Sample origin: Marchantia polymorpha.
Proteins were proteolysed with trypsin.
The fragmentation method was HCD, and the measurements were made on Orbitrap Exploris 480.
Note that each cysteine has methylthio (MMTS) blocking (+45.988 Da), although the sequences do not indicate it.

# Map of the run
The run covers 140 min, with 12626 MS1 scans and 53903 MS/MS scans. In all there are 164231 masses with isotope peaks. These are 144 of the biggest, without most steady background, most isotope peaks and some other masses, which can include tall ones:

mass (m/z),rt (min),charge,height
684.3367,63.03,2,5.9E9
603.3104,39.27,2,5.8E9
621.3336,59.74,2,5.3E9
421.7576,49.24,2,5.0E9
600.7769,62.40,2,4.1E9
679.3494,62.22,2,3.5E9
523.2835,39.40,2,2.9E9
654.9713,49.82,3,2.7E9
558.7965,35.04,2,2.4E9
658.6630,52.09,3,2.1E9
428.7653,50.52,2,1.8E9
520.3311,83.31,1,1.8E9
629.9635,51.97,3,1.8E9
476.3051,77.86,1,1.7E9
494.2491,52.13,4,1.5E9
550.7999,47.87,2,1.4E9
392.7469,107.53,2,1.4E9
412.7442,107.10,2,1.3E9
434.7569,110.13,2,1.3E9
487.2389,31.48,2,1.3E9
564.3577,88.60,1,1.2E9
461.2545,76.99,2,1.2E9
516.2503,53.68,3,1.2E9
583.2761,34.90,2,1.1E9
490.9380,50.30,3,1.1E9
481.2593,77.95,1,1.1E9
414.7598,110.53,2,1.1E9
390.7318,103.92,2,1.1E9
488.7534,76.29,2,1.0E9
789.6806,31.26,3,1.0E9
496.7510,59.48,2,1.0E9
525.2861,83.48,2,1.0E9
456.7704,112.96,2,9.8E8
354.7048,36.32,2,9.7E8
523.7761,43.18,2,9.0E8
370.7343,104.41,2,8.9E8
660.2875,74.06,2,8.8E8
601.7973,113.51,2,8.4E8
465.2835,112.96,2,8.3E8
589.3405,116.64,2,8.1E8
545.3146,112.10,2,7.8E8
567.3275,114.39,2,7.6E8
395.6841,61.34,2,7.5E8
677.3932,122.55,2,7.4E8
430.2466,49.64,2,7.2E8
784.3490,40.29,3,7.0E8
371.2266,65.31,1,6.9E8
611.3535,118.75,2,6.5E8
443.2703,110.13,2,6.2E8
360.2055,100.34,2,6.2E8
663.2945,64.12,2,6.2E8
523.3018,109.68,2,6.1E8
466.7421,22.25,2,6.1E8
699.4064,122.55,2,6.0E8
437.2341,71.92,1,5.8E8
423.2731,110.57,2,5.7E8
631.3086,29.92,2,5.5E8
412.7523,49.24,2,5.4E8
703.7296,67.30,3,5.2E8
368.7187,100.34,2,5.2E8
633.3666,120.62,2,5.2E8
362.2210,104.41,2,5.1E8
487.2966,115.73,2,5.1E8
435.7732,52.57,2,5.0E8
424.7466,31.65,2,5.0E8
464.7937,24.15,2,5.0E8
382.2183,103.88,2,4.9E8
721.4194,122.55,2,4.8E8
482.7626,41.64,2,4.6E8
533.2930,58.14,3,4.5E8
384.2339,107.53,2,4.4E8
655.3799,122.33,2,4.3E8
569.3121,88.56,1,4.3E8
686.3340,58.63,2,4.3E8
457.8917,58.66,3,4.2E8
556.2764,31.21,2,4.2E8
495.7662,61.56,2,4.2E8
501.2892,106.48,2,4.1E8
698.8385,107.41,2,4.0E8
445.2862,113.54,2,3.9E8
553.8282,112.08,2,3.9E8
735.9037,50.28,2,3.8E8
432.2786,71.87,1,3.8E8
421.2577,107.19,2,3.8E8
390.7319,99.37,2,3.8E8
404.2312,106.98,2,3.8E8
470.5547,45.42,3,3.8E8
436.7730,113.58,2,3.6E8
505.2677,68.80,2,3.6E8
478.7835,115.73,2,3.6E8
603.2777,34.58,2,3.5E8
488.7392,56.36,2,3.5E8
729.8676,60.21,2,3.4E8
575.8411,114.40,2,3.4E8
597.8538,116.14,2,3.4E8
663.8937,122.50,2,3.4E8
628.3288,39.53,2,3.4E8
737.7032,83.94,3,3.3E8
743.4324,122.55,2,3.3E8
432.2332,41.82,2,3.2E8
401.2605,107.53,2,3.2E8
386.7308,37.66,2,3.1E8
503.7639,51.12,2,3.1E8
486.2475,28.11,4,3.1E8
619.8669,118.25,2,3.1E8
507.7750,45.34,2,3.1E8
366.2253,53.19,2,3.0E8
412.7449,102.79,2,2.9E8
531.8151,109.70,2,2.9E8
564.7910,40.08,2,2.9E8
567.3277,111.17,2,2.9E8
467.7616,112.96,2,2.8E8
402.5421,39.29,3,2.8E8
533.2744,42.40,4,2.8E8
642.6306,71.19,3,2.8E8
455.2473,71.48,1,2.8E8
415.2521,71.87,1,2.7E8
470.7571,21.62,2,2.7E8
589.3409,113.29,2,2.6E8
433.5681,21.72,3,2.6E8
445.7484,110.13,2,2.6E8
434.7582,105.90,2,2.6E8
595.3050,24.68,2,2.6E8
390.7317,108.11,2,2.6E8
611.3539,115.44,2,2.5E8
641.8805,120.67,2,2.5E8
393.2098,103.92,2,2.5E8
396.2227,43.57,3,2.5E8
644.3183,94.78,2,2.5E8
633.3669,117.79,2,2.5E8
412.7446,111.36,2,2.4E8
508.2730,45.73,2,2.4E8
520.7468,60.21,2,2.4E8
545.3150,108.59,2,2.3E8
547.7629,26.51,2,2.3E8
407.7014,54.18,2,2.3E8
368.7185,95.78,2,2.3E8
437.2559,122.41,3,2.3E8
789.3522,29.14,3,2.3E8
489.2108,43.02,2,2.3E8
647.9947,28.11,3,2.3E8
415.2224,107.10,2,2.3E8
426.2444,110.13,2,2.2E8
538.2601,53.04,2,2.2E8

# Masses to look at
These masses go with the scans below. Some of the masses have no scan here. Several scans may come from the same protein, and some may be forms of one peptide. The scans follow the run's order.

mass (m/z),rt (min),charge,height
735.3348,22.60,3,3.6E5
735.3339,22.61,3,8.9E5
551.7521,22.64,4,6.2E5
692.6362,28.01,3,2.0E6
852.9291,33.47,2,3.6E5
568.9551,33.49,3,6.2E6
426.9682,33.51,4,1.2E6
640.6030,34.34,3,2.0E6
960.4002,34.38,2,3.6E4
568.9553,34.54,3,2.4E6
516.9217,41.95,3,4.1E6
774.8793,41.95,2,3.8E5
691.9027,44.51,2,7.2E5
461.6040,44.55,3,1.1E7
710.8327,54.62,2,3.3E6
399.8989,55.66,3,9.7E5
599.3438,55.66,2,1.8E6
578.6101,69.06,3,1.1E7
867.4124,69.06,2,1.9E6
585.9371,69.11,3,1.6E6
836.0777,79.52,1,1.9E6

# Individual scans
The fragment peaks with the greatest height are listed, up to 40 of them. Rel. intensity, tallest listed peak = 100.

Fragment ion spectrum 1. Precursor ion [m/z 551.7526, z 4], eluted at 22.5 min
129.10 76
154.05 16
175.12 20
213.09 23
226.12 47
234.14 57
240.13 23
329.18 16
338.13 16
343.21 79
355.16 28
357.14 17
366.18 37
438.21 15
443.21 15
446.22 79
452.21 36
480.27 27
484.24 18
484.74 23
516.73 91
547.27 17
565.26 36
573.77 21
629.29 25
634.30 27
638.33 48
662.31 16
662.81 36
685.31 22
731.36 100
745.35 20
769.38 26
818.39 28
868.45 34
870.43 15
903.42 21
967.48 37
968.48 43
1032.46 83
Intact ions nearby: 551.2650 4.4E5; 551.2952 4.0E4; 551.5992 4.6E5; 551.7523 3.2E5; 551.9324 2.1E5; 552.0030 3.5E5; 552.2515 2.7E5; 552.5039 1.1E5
Top hit: KRTDEDSAEPQESPSTPDSK 99%
Protein: RRM domain-containing protein (AXG93_203s1170, A0A176VK52)
Matched peaks: 731.36 y7, 516.73 b9++, 1032.46 b9, 446.22 y4, 129.10 y1-H2O, 234.14 y2, 226.12 PQ internal, 366.18 y7++, 452.21 b8++, 565.26 b10++, 818.39 y8, 355.16 EPQ internal, 634.30 y6, 629.29 b11++, 213.09 PD internal, 903.42 b8, 745.35 b6, 547.27 y5, 443.21 b8-H2O++
Looks chimeric with: KEAPDGSPTMSAHPAR (3+, m/z 551.27): 175.12 y1, 329.18 b3, 343.21 y3, 480.27 y4, 638.33 y6, 685.31 b7, 769.38 y7, 870.43 y8, 967.48 y9

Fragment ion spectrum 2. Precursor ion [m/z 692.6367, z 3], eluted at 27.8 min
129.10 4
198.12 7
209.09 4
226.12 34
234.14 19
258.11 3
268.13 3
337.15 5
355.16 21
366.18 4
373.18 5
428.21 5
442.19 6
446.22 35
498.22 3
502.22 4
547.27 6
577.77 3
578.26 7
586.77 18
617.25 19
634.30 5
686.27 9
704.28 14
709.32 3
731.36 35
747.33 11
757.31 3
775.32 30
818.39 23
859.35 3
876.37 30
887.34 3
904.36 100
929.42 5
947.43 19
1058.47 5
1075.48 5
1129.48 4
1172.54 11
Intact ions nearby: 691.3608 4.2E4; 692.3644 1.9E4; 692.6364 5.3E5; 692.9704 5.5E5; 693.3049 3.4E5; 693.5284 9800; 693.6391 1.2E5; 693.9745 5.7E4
Against scan 1, the neutral mass is about 128.09 Da lighter. Shared peaks include scan 1's y2, y4, y5, y6, y7, y7++ and y8. Moved by the same mass: scan 1's b6 to 617.25 (b5 here), b8 to 775.32 (b7 here), b9 to 904.36 (b8 here).
Top hit: RTDEDSAEPQESPSTPDSK 99%
Protein: RRM domain-containing protein (AXG93_203s1170, A0A176VK52)
Matched peaks: 904.36 b8, 731.36 y7, 446.22 y4, 226.12 PQ internal, 775.32 b7, 876.37 a8, 818.39 y8, 355.16 EPQ internal, 234.14 y2, 947.43 y9, 617.25 b5, 586.77 y11++, 704.28 b6, 1172.54 y11, 747.33 a7, 686.27 b6-H2O, 198.12 PQ-CO internal, 578.26 y11-NH3++, 442.19 PQES internal, 547.27 y5, 929.42 y9-H2O, 634.30 y6, 1058.47 y10-NH3, 373.18 b3, 428.21 y4-H2O, 1075.48 y10, 337.15 EPQ-H2O internal, 366.18 y7++, 502.22 b4, 1129.48 b10, 129.10 y1-H2O, 498.22 PSTPD internal, 757.31 b7-H2O, 577.77 y11-H2O++, 258.11 QE internal, 887.34 b8-NH3

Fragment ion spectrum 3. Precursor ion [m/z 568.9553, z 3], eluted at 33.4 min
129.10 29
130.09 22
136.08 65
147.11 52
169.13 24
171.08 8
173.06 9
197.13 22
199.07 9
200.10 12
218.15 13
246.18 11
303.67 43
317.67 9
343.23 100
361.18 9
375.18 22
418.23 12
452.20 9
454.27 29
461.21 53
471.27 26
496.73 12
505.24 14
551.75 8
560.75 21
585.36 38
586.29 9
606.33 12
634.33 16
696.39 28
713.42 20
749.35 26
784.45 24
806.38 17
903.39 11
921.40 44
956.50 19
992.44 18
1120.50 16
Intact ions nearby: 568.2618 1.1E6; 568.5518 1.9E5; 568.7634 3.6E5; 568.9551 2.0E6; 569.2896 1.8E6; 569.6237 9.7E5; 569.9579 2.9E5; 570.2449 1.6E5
Top hit: RKGEYDGDAQIEPVK 99%
Protein: RRM domain-containing protein (AXG93_203s1170, A0A176VK52)
Matched peaks: 343.23 y3, 136.08 imm Y, 461.21 b8++, 147.11 y1, 921.40 b8, 585.36 y5, 454.27 y4-H2O, 129.10 y1-H2O, 696.39 y6-NH3, 749.35 b6, 471.27 b4, 784.45 y7, 169.13 PV-CO internal, 130.09 y1-NH3, 375.18 b6++, 197.13 PV internal, 560.75 b10++, 713.42 y6, 956.50 y9, 992.44 b9, 806.38 b7, 1120.50 b10, 634.33 b5, 200.10 AQ internal, 496.73 b9++, 606.33 a5, 903.39 b8-H2O, 246.18 y2, 452.20 b8-H2O++, 173.06 DG internal, 317.67 b5++, 551.75 b10-H2O++

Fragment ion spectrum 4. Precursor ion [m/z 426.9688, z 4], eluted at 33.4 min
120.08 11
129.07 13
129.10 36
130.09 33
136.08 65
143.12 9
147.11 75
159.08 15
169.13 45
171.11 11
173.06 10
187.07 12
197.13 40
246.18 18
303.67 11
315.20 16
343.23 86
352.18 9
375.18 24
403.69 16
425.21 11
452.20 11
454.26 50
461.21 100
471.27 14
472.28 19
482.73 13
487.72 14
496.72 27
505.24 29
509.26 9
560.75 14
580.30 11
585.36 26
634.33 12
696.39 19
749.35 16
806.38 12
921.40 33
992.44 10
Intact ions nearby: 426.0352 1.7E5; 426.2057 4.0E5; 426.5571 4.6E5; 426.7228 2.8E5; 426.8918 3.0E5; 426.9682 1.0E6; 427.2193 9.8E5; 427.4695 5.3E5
Same neutral mass as scan 3, at another charge and at about the same time. The peaks in common include that scan's b8++, b9, b9++, b10++, y1, y2, y3 and y5.
Top hit: RKGEYDGDAQIEPVK 99%
Protein: RRM domain-containing protein (AXG93_203s1170, A0A176VK52)
Matched peaks: 461.21 b8++, 343.23 y3, 147.11 y1, 136.08 imm Y, 454.26 y4-H2O, 169.13 PV-CO internal, 197.13 PV internal, 129.10 y1-H2O, 921.40 b8, 130.09 y1-NH3, 496.72 b9++, 585.36 y5, 375.18 b6++, 696.39 y6-NH3, 472.28 y4, 246.18 y2, 749.35 b6, 403.69 b7++, 159.08 GE-CO internal, 487.72 b9-H2O++, 471.27 b4, 560.75 b10++, 806.38 b7, 634.33 b5, 187.07 GE internal, 452.20 b8-H2O++, 992.44 b9, 173.06 DG internal

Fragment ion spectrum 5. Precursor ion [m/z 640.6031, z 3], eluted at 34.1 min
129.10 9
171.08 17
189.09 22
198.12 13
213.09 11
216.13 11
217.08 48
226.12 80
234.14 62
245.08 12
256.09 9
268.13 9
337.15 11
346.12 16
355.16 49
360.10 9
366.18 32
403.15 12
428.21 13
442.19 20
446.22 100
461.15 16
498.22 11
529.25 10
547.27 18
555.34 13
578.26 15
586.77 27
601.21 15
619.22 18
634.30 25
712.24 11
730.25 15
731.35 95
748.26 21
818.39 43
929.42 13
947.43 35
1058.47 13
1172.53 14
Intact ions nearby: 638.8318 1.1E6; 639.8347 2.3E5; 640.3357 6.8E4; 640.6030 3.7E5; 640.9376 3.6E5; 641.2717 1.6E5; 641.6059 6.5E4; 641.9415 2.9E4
Against scan 2, the neutral mass is about 156.10 Da lighter. Shared peaks include that scan's y5, y6, y7, y7++, y8, y9, y11 and y11++. Moved by the same mass: that scan's b3 to 217.08 (b2 here), b4 to 346.12 (b3 here), b5 to 461.15 (b4 here), b7 to 619.22 (b6 here), b8 to 748.26 (b7 here).
Top hit: TDEDSAEPQESPSTPDSK 99%
Protein: RRM domain-containing protein (AXG93_203s1170, A0A176VK52)
Matched peaks: 446.22 y4, 731.35 y7, 226.12 PQ internal, 234.14 y2, 355.16 EPQ internal, 217.08 b2, 818.39 y8, 947.43 y9, 366.18 y7++, 586.77 y11++, 634.30 y6, 189.09 a2, 748.26 b7, 442.19 PQES internal, 619.22 b6, 547.27 y5, 346.12 b3, 461.15 b4, 730.25 b7-H2O, 601.21 b6-H2O, 578.26 y11-NH3++, 1172.53 y11, 428.21 y4-H2O, 1058.47 y10-NH3, 929.42 y9-H2O, 198.12 PQ-CO internal, 403.15 EDSA internal, 245.08 DE internal, 498.22 PSTPD internal, 213.09 PD internal, 337.15 EPQ-H2O internal, 216.13 y2-H2O, 129.10 y1-H2O, 360.10 DED internal

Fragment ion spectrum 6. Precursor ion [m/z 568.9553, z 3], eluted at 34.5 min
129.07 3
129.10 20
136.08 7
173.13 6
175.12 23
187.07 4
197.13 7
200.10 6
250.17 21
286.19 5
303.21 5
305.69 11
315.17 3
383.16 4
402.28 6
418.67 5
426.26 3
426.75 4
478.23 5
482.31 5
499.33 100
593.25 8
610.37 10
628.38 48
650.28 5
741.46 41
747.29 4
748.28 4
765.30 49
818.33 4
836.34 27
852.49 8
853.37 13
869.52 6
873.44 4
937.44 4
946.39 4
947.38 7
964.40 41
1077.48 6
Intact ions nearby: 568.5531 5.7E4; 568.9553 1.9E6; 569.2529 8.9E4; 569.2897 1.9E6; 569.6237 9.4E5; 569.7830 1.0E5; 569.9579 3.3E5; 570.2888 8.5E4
Top hit: KGEYDGDAQIEPVKR 99%
Protein: RRM domain-containing protein (AXG93_203s1170, A0A176VK52)
Matched peaks: 499.33 y4, 765.30 b7, 628.38 y5, 964.40 b9, 741.46 y6, 836.34 b8, 175.12 y1, 250.17 y4++, 305.69 y5-H2O++, 610.37 y5-H2O, 852.49 y7-NH3, 593.25 b5, 197.13 PV internal, 136.08 imm Y, 947.38 b9-NH3, 200.10 AQ internal, 869.52 y7, 1077.48 b10, 402.28 y3, 650.28 b6, 418.67 b8++, 482.31 y4-NH3, 303.21 y2, 478.23 b4, 286.19 y2-NH3, 426.75 y7-NH3++, 747.29 b7-H2O, 946.39 b9-H2O, 748.28 b7-NH3, 383.16 b7++, 187.07 GE internal, 818.33 b8-H2O, 315.17 b3, 426.26 y7-H2O++

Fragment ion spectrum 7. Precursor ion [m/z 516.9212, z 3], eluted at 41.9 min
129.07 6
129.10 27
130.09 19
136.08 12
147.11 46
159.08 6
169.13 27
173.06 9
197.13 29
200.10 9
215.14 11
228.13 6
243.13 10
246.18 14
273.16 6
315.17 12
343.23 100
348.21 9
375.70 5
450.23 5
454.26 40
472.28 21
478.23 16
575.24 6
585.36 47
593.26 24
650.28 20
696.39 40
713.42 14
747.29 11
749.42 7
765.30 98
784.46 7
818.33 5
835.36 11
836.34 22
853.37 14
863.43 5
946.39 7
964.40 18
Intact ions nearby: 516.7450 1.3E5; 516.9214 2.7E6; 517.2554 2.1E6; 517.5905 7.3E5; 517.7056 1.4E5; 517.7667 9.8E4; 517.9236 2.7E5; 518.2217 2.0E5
Against scan 3, this peptide measures about 156.10 Da lighter. Recurring here: that scan's y1, y2, y3, y5, y6 and y7. Moved by the same mass: scan 3's b4 to 315.17 (b3 here), b5 to 478.23 (b4 here), b6 to 593.26 (b5 here), b7 to 650.28 (b6 here), b8 to 765.30 (b7 here).
Top hit: KGEYDGDAQIEPVK 99%
Protein: RRM domain-containing protein (AXG93_203s1170, A0A176VK52)
Matched peaks: 343.23 y3, 765.30 b7, 585.36 y5, 147.11 y1, 696.39 y6-NH3, 454.26 y4-H2O, 197.13 PV internal, 169.13 PV-CO internal, 129.10 y1-H2O, 593.26 b5, 836.34 b8, 472.28 y4, 650.28 b6, 130.09 y1-NH3, 964.40 b9, 478.23 b4, 713.42 y6, 246.18 y2, 315.17 b3, 136.08 imm Y, 215.14 IE-CO internal, 747.29 b7-H2O, 243.13 IE internal, 173.06 DG internal, 348.21 y6-H2O++, 200.10 AQ internal, 784.46 y7, 946.39 b9-H2O, 575.24 b5-H2O, 818.33 b8-H2O, 450.23 a4

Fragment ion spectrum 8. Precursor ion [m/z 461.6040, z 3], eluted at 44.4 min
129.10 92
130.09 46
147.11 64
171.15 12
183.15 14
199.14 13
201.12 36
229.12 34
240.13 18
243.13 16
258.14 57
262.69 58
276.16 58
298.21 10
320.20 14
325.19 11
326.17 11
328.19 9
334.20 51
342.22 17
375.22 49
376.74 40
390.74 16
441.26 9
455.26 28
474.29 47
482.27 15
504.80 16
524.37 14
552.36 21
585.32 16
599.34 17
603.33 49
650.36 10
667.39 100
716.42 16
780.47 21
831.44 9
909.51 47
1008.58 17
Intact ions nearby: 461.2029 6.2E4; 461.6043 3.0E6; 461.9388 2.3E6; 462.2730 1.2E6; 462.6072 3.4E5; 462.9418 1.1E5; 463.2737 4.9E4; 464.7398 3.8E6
Top hit: GKRPLDLEVVEK 99%
Protein: RRM domain-containing protein (AXG93_203s1170, A0A176VK52)
Matched peaks: 667.39 b6, 129.10 y1-H2O, 147.11 y1, 276.16 y2, 258.14 y2-H2O, 334.20 b6++, 603.33 y5, 375.22 y3, 909.51 b8, 474.29 y4, 130.09 y1-NH3, 201.12 LD-CO internal, 229.12 LD internal, 455.26 b8++, 552.36 b5, 780.47 b7, 599.34 y10++, 1008.58 b9, 342.22 b3, 585.32 y5-H2O, 716.42 y6, 243.13 LE internal, 504.80 b9++, 390.74 b7++, 482.27 RPLD internal, 524.37 a5, 199.14 VV internal, 171.15 VV-CO internal, 326.17 PLD internal, 650.36 b6-NH3, 328.19 EVV internal, 831.44 y7

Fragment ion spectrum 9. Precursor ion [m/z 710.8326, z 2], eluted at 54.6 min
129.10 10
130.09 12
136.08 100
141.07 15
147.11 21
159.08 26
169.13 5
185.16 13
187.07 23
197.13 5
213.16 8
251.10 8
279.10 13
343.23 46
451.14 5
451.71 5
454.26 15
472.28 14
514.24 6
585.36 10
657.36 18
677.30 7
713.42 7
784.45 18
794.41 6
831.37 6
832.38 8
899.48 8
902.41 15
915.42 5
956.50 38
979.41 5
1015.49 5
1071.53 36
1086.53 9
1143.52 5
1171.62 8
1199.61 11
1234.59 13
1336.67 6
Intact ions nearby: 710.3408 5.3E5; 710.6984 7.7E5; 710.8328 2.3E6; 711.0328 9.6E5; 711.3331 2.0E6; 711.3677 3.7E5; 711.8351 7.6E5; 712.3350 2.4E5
Against scan 7, this peptide measures about 128.09 Da lighter. Shared peaks include scan 7's y1, y3, y4, y5, y6 and y7. Shifted by that mass: scan 7's b3 to 187.07 (b2 here).
Top hit: GEYDGDAQIEPVK 99%
Protein: RRM domain-containing protein (AXG93_203s1170, A0A176VK52)
Matched peaks: 136.08 imm Y, 343.23 y3, 956.50 y9, 1071.53 y10, 159.08 a2, 187.07 b2, 147.11 y1, 784.45 y7, 454.26 y4-H2O, 472.28 y4, 279.10 YD internal, 1234.59 y11, 130.09 y1-NH3, 585.36 y5, 129.10 y1-H2O, 899.48 y8, 251.10 YD-CO internal, 713.42 y6, 169.13 PV-CO internal, 197.13 PV internal, 451.14 YDGD internal
Looks chimeric with: RDQNYPGAIAIHHPNVAEK (3+, m/z 710.70): 514.24 b4, 657.36 y6, 677.30 b5, 794.41 y7, 831.37 b7, 902.41 b8, 1015.49 b9, 1086.53 b10, 1199.61 b11, 1336.67 b12

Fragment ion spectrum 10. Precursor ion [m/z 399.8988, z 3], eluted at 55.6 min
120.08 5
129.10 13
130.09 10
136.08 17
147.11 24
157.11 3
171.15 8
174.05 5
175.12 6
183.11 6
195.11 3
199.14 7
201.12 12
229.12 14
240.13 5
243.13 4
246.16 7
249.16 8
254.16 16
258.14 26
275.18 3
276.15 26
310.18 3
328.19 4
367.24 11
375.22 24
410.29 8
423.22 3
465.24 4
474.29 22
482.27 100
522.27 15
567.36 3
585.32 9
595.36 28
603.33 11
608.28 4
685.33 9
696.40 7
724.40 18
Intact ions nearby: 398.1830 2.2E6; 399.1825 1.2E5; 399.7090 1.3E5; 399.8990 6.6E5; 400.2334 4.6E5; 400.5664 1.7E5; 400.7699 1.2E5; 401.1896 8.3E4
Compared with scan 8, the neutral mass is about 185.12 Da lighter. Shared peaks include that scan's y1, y2, y3, y4 and y5. Moved by the same mass: scan 8's b5 to 367.24 (b3 here), b6 to 482.27 (b4 here), b7 to 595.36 (b5 here), b8 to 724.40 (b6 here).
Top hit: RPLDLEVVEK 99%
Protein: RRM domain-containing protein (AXG93_203s1170, A0A176VK52)
Matched peaks: 482.27 b4, 595.36 b5, 258.14 y2-H2O, 276.15 y2, 147.11 y1, 375.22 y3, 474.29 y4, 724.40 b6, 254.16 b2, 229.12 LD internal, 129.10 y1-H2O, 201.12 LD-CO internal, 367.24 b3, 603.33 y5, 130.09 y1-NH3, 585.32 y5-H2O, 171.15 VV-CO internal, 199.14 VV internal, 696.40 a6, 175.12 b3-H2O++, 465.24 b4-NH3, 243.13 LE internal, 328.19 EVV internal, 567.36 a5, 310.18 EVV-H2O internal

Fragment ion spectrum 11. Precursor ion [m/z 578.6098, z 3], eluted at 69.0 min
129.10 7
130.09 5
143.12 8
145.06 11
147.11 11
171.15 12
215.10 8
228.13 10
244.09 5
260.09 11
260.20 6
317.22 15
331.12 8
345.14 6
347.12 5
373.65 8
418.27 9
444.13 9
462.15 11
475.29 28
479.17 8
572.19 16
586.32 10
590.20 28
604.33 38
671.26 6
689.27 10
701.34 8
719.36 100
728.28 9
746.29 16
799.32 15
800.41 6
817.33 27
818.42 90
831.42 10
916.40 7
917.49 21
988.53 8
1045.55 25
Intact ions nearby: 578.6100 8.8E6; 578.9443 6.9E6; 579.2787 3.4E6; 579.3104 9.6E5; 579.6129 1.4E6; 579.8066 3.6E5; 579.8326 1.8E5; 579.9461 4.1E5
Top hit: SGDSDQVGAVVDEGTGLK 99%
Protein: RRM domain-containing protein (AXG93_203s1170, A0A176VK52)
Matched peaks: 719.36 y7, 818.42 y8, 604.33 y6, 475.29 y5, 590.20 b6, 817.33 b9, 1045.55 y11, 917.49 y9, 746.29 b8, 572.19 b6-H2O, 317.22 y3, 799.32 b9-H2O, 145.06 b2, 147.11 y1, 260.09 b3, 462.15 b5, 689.27 b7, 228.13 QV internal, 586.32 y6-H2O, 444.13 b5-H2O, 728.28 b8-H2O, 418.27 y4, 331.12 SDQ internal, 215.10 VD internal, 988.53 y10, 701.34 y7-H2O, 916.40 b10, 129.10 y1-H2O, 671.26 b7-H2O, 345.14 EGTG internal, 260.20 y2, 800.41 y8-H2O, 130.09 y1-NH3, 244.09 DQ internal, 347.12 b4

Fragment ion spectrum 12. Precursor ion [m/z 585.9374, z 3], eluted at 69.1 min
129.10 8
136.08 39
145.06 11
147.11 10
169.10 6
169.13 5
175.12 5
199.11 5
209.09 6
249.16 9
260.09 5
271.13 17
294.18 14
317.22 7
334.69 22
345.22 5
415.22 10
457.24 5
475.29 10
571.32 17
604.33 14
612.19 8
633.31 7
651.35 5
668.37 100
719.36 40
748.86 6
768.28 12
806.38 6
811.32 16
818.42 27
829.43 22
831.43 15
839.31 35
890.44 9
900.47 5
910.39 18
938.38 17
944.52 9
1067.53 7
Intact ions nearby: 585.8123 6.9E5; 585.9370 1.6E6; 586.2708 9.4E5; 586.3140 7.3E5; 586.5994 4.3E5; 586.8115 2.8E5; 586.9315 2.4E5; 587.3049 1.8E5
Relative to scan 11, the neutral mass is about 21.98 Da heavier. The peaks in common include scan 11's b2, b3, y1, y3, y5, y6, y7 and y8. Shifted by that mass: that scan's b6 to 612.19, b8 to 768.28, b9 to 839.31, b10 to 938.38.
Top hit: SGDSDQVGAVVDEGTGLK, carrying a sodium ion in place of a proton (+21.982 Da) at an undetermined site 90%
Protein: RRM domain-containing protein (AXG93_203s1170, A0A176VK52)
Matched peaks: 719.36 y7, 839.31 b9, 818.42 y8, 910.39 a10, 938.38 b10, 811.32 a9, 604.33 y6, 768.28 b8, 145.06 b2, 475.29 y5, 147.11 y1, 129.10 y1-H2O, 612.19 b6, 317.22 y3, 748.86 y15++, 806.38 y16++, 900.47 y9-NH3, 260.09 b3

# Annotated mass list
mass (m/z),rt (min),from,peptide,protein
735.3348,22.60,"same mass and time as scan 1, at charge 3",KRTDEDSAEPQESPSTPDSK,RRM domain-containing protein (A0A176VK52)
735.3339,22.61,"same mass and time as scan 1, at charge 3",KRTDEDSAEPQESPSTPDSK,RRM domain-containing protein (A0A176VK52)
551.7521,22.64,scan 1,KRTDEDSAEPQESPSTPDSK,RRM domain-containing protein (A0A176VK52)
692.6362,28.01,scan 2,RTDEDSAEPQESPSTPDSK,RRM domain-containing protein (A0A176VK52)
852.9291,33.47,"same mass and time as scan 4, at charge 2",RKGEYDGDAQIEPVK,RRM domain-containing protein (A0A176VK52)
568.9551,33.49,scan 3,RKGEYDGDAQIEPVK,RRM domain-containing protein (A0A176VK52)
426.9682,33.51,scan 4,RKGEYDGDAQIEPVK,RRM domain-containing protein (A0A176VK52)
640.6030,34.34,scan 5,TDEDSAEPQESPSTPDSK,RRM domain-containing protein (A0A176VK52)
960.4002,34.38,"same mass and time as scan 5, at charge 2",TDEDSAEPQESPSTPDSK,RRM domain-containing protein (A0A176VK52)
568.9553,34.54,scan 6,KGEYDGDAQIEPVKR,RRM domain-containing protein (A0A176VK52)
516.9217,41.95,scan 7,KGEYDGDAQIEPVK,RRM domain-containing protein (A0A176VK52)
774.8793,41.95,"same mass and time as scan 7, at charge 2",KGEYDGDAQIEPVK,RRM domain-containing protein (A0A176VK52)
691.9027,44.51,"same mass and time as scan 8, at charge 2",GKRPLDLEVVEK,RRM domain-containing protein (A0A176VK52)
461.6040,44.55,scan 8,GKRPLDLEVVEK,RRM domain-containing protein (A0A176VK52)
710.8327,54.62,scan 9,GEYDGDAQIEPVK,RRM domain-containing protein (A0A176VK52)
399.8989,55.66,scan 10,RPLDLEVVEK,RRM domain-containing protein (A0A176VK52)
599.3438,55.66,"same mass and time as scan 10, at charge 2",RPLDLEVVEK,RRM domain-containing protein (A0A176VK52)
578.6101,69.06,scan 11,SGDSDQVGAVVDEGTGLK,RRM domain-containing protein (A0A176VK52)
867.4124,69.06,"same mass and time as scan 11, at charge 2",SGDSDQVGAVVDEGTGLK,RRM domain-containing protein (A0A176VK52)
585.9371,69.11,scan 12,SGDSDQVGAVVDEGTGLK with a sodium ion in place of a proton (+21.982 Da); the site is not settled,RRM domain-containing protein (A0A176VK52)
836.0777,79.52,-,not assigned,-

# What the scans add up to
- Scans 1, 2, 3, 4, 5, 6, 7, 8, 9, 10, 11 and 12: 10 peptides of RRM domain-containing protein (AXG93_203s1170, A0A176VK52). These scans cover residues 195-210, 218-237 and 245-274 of its 697 residues.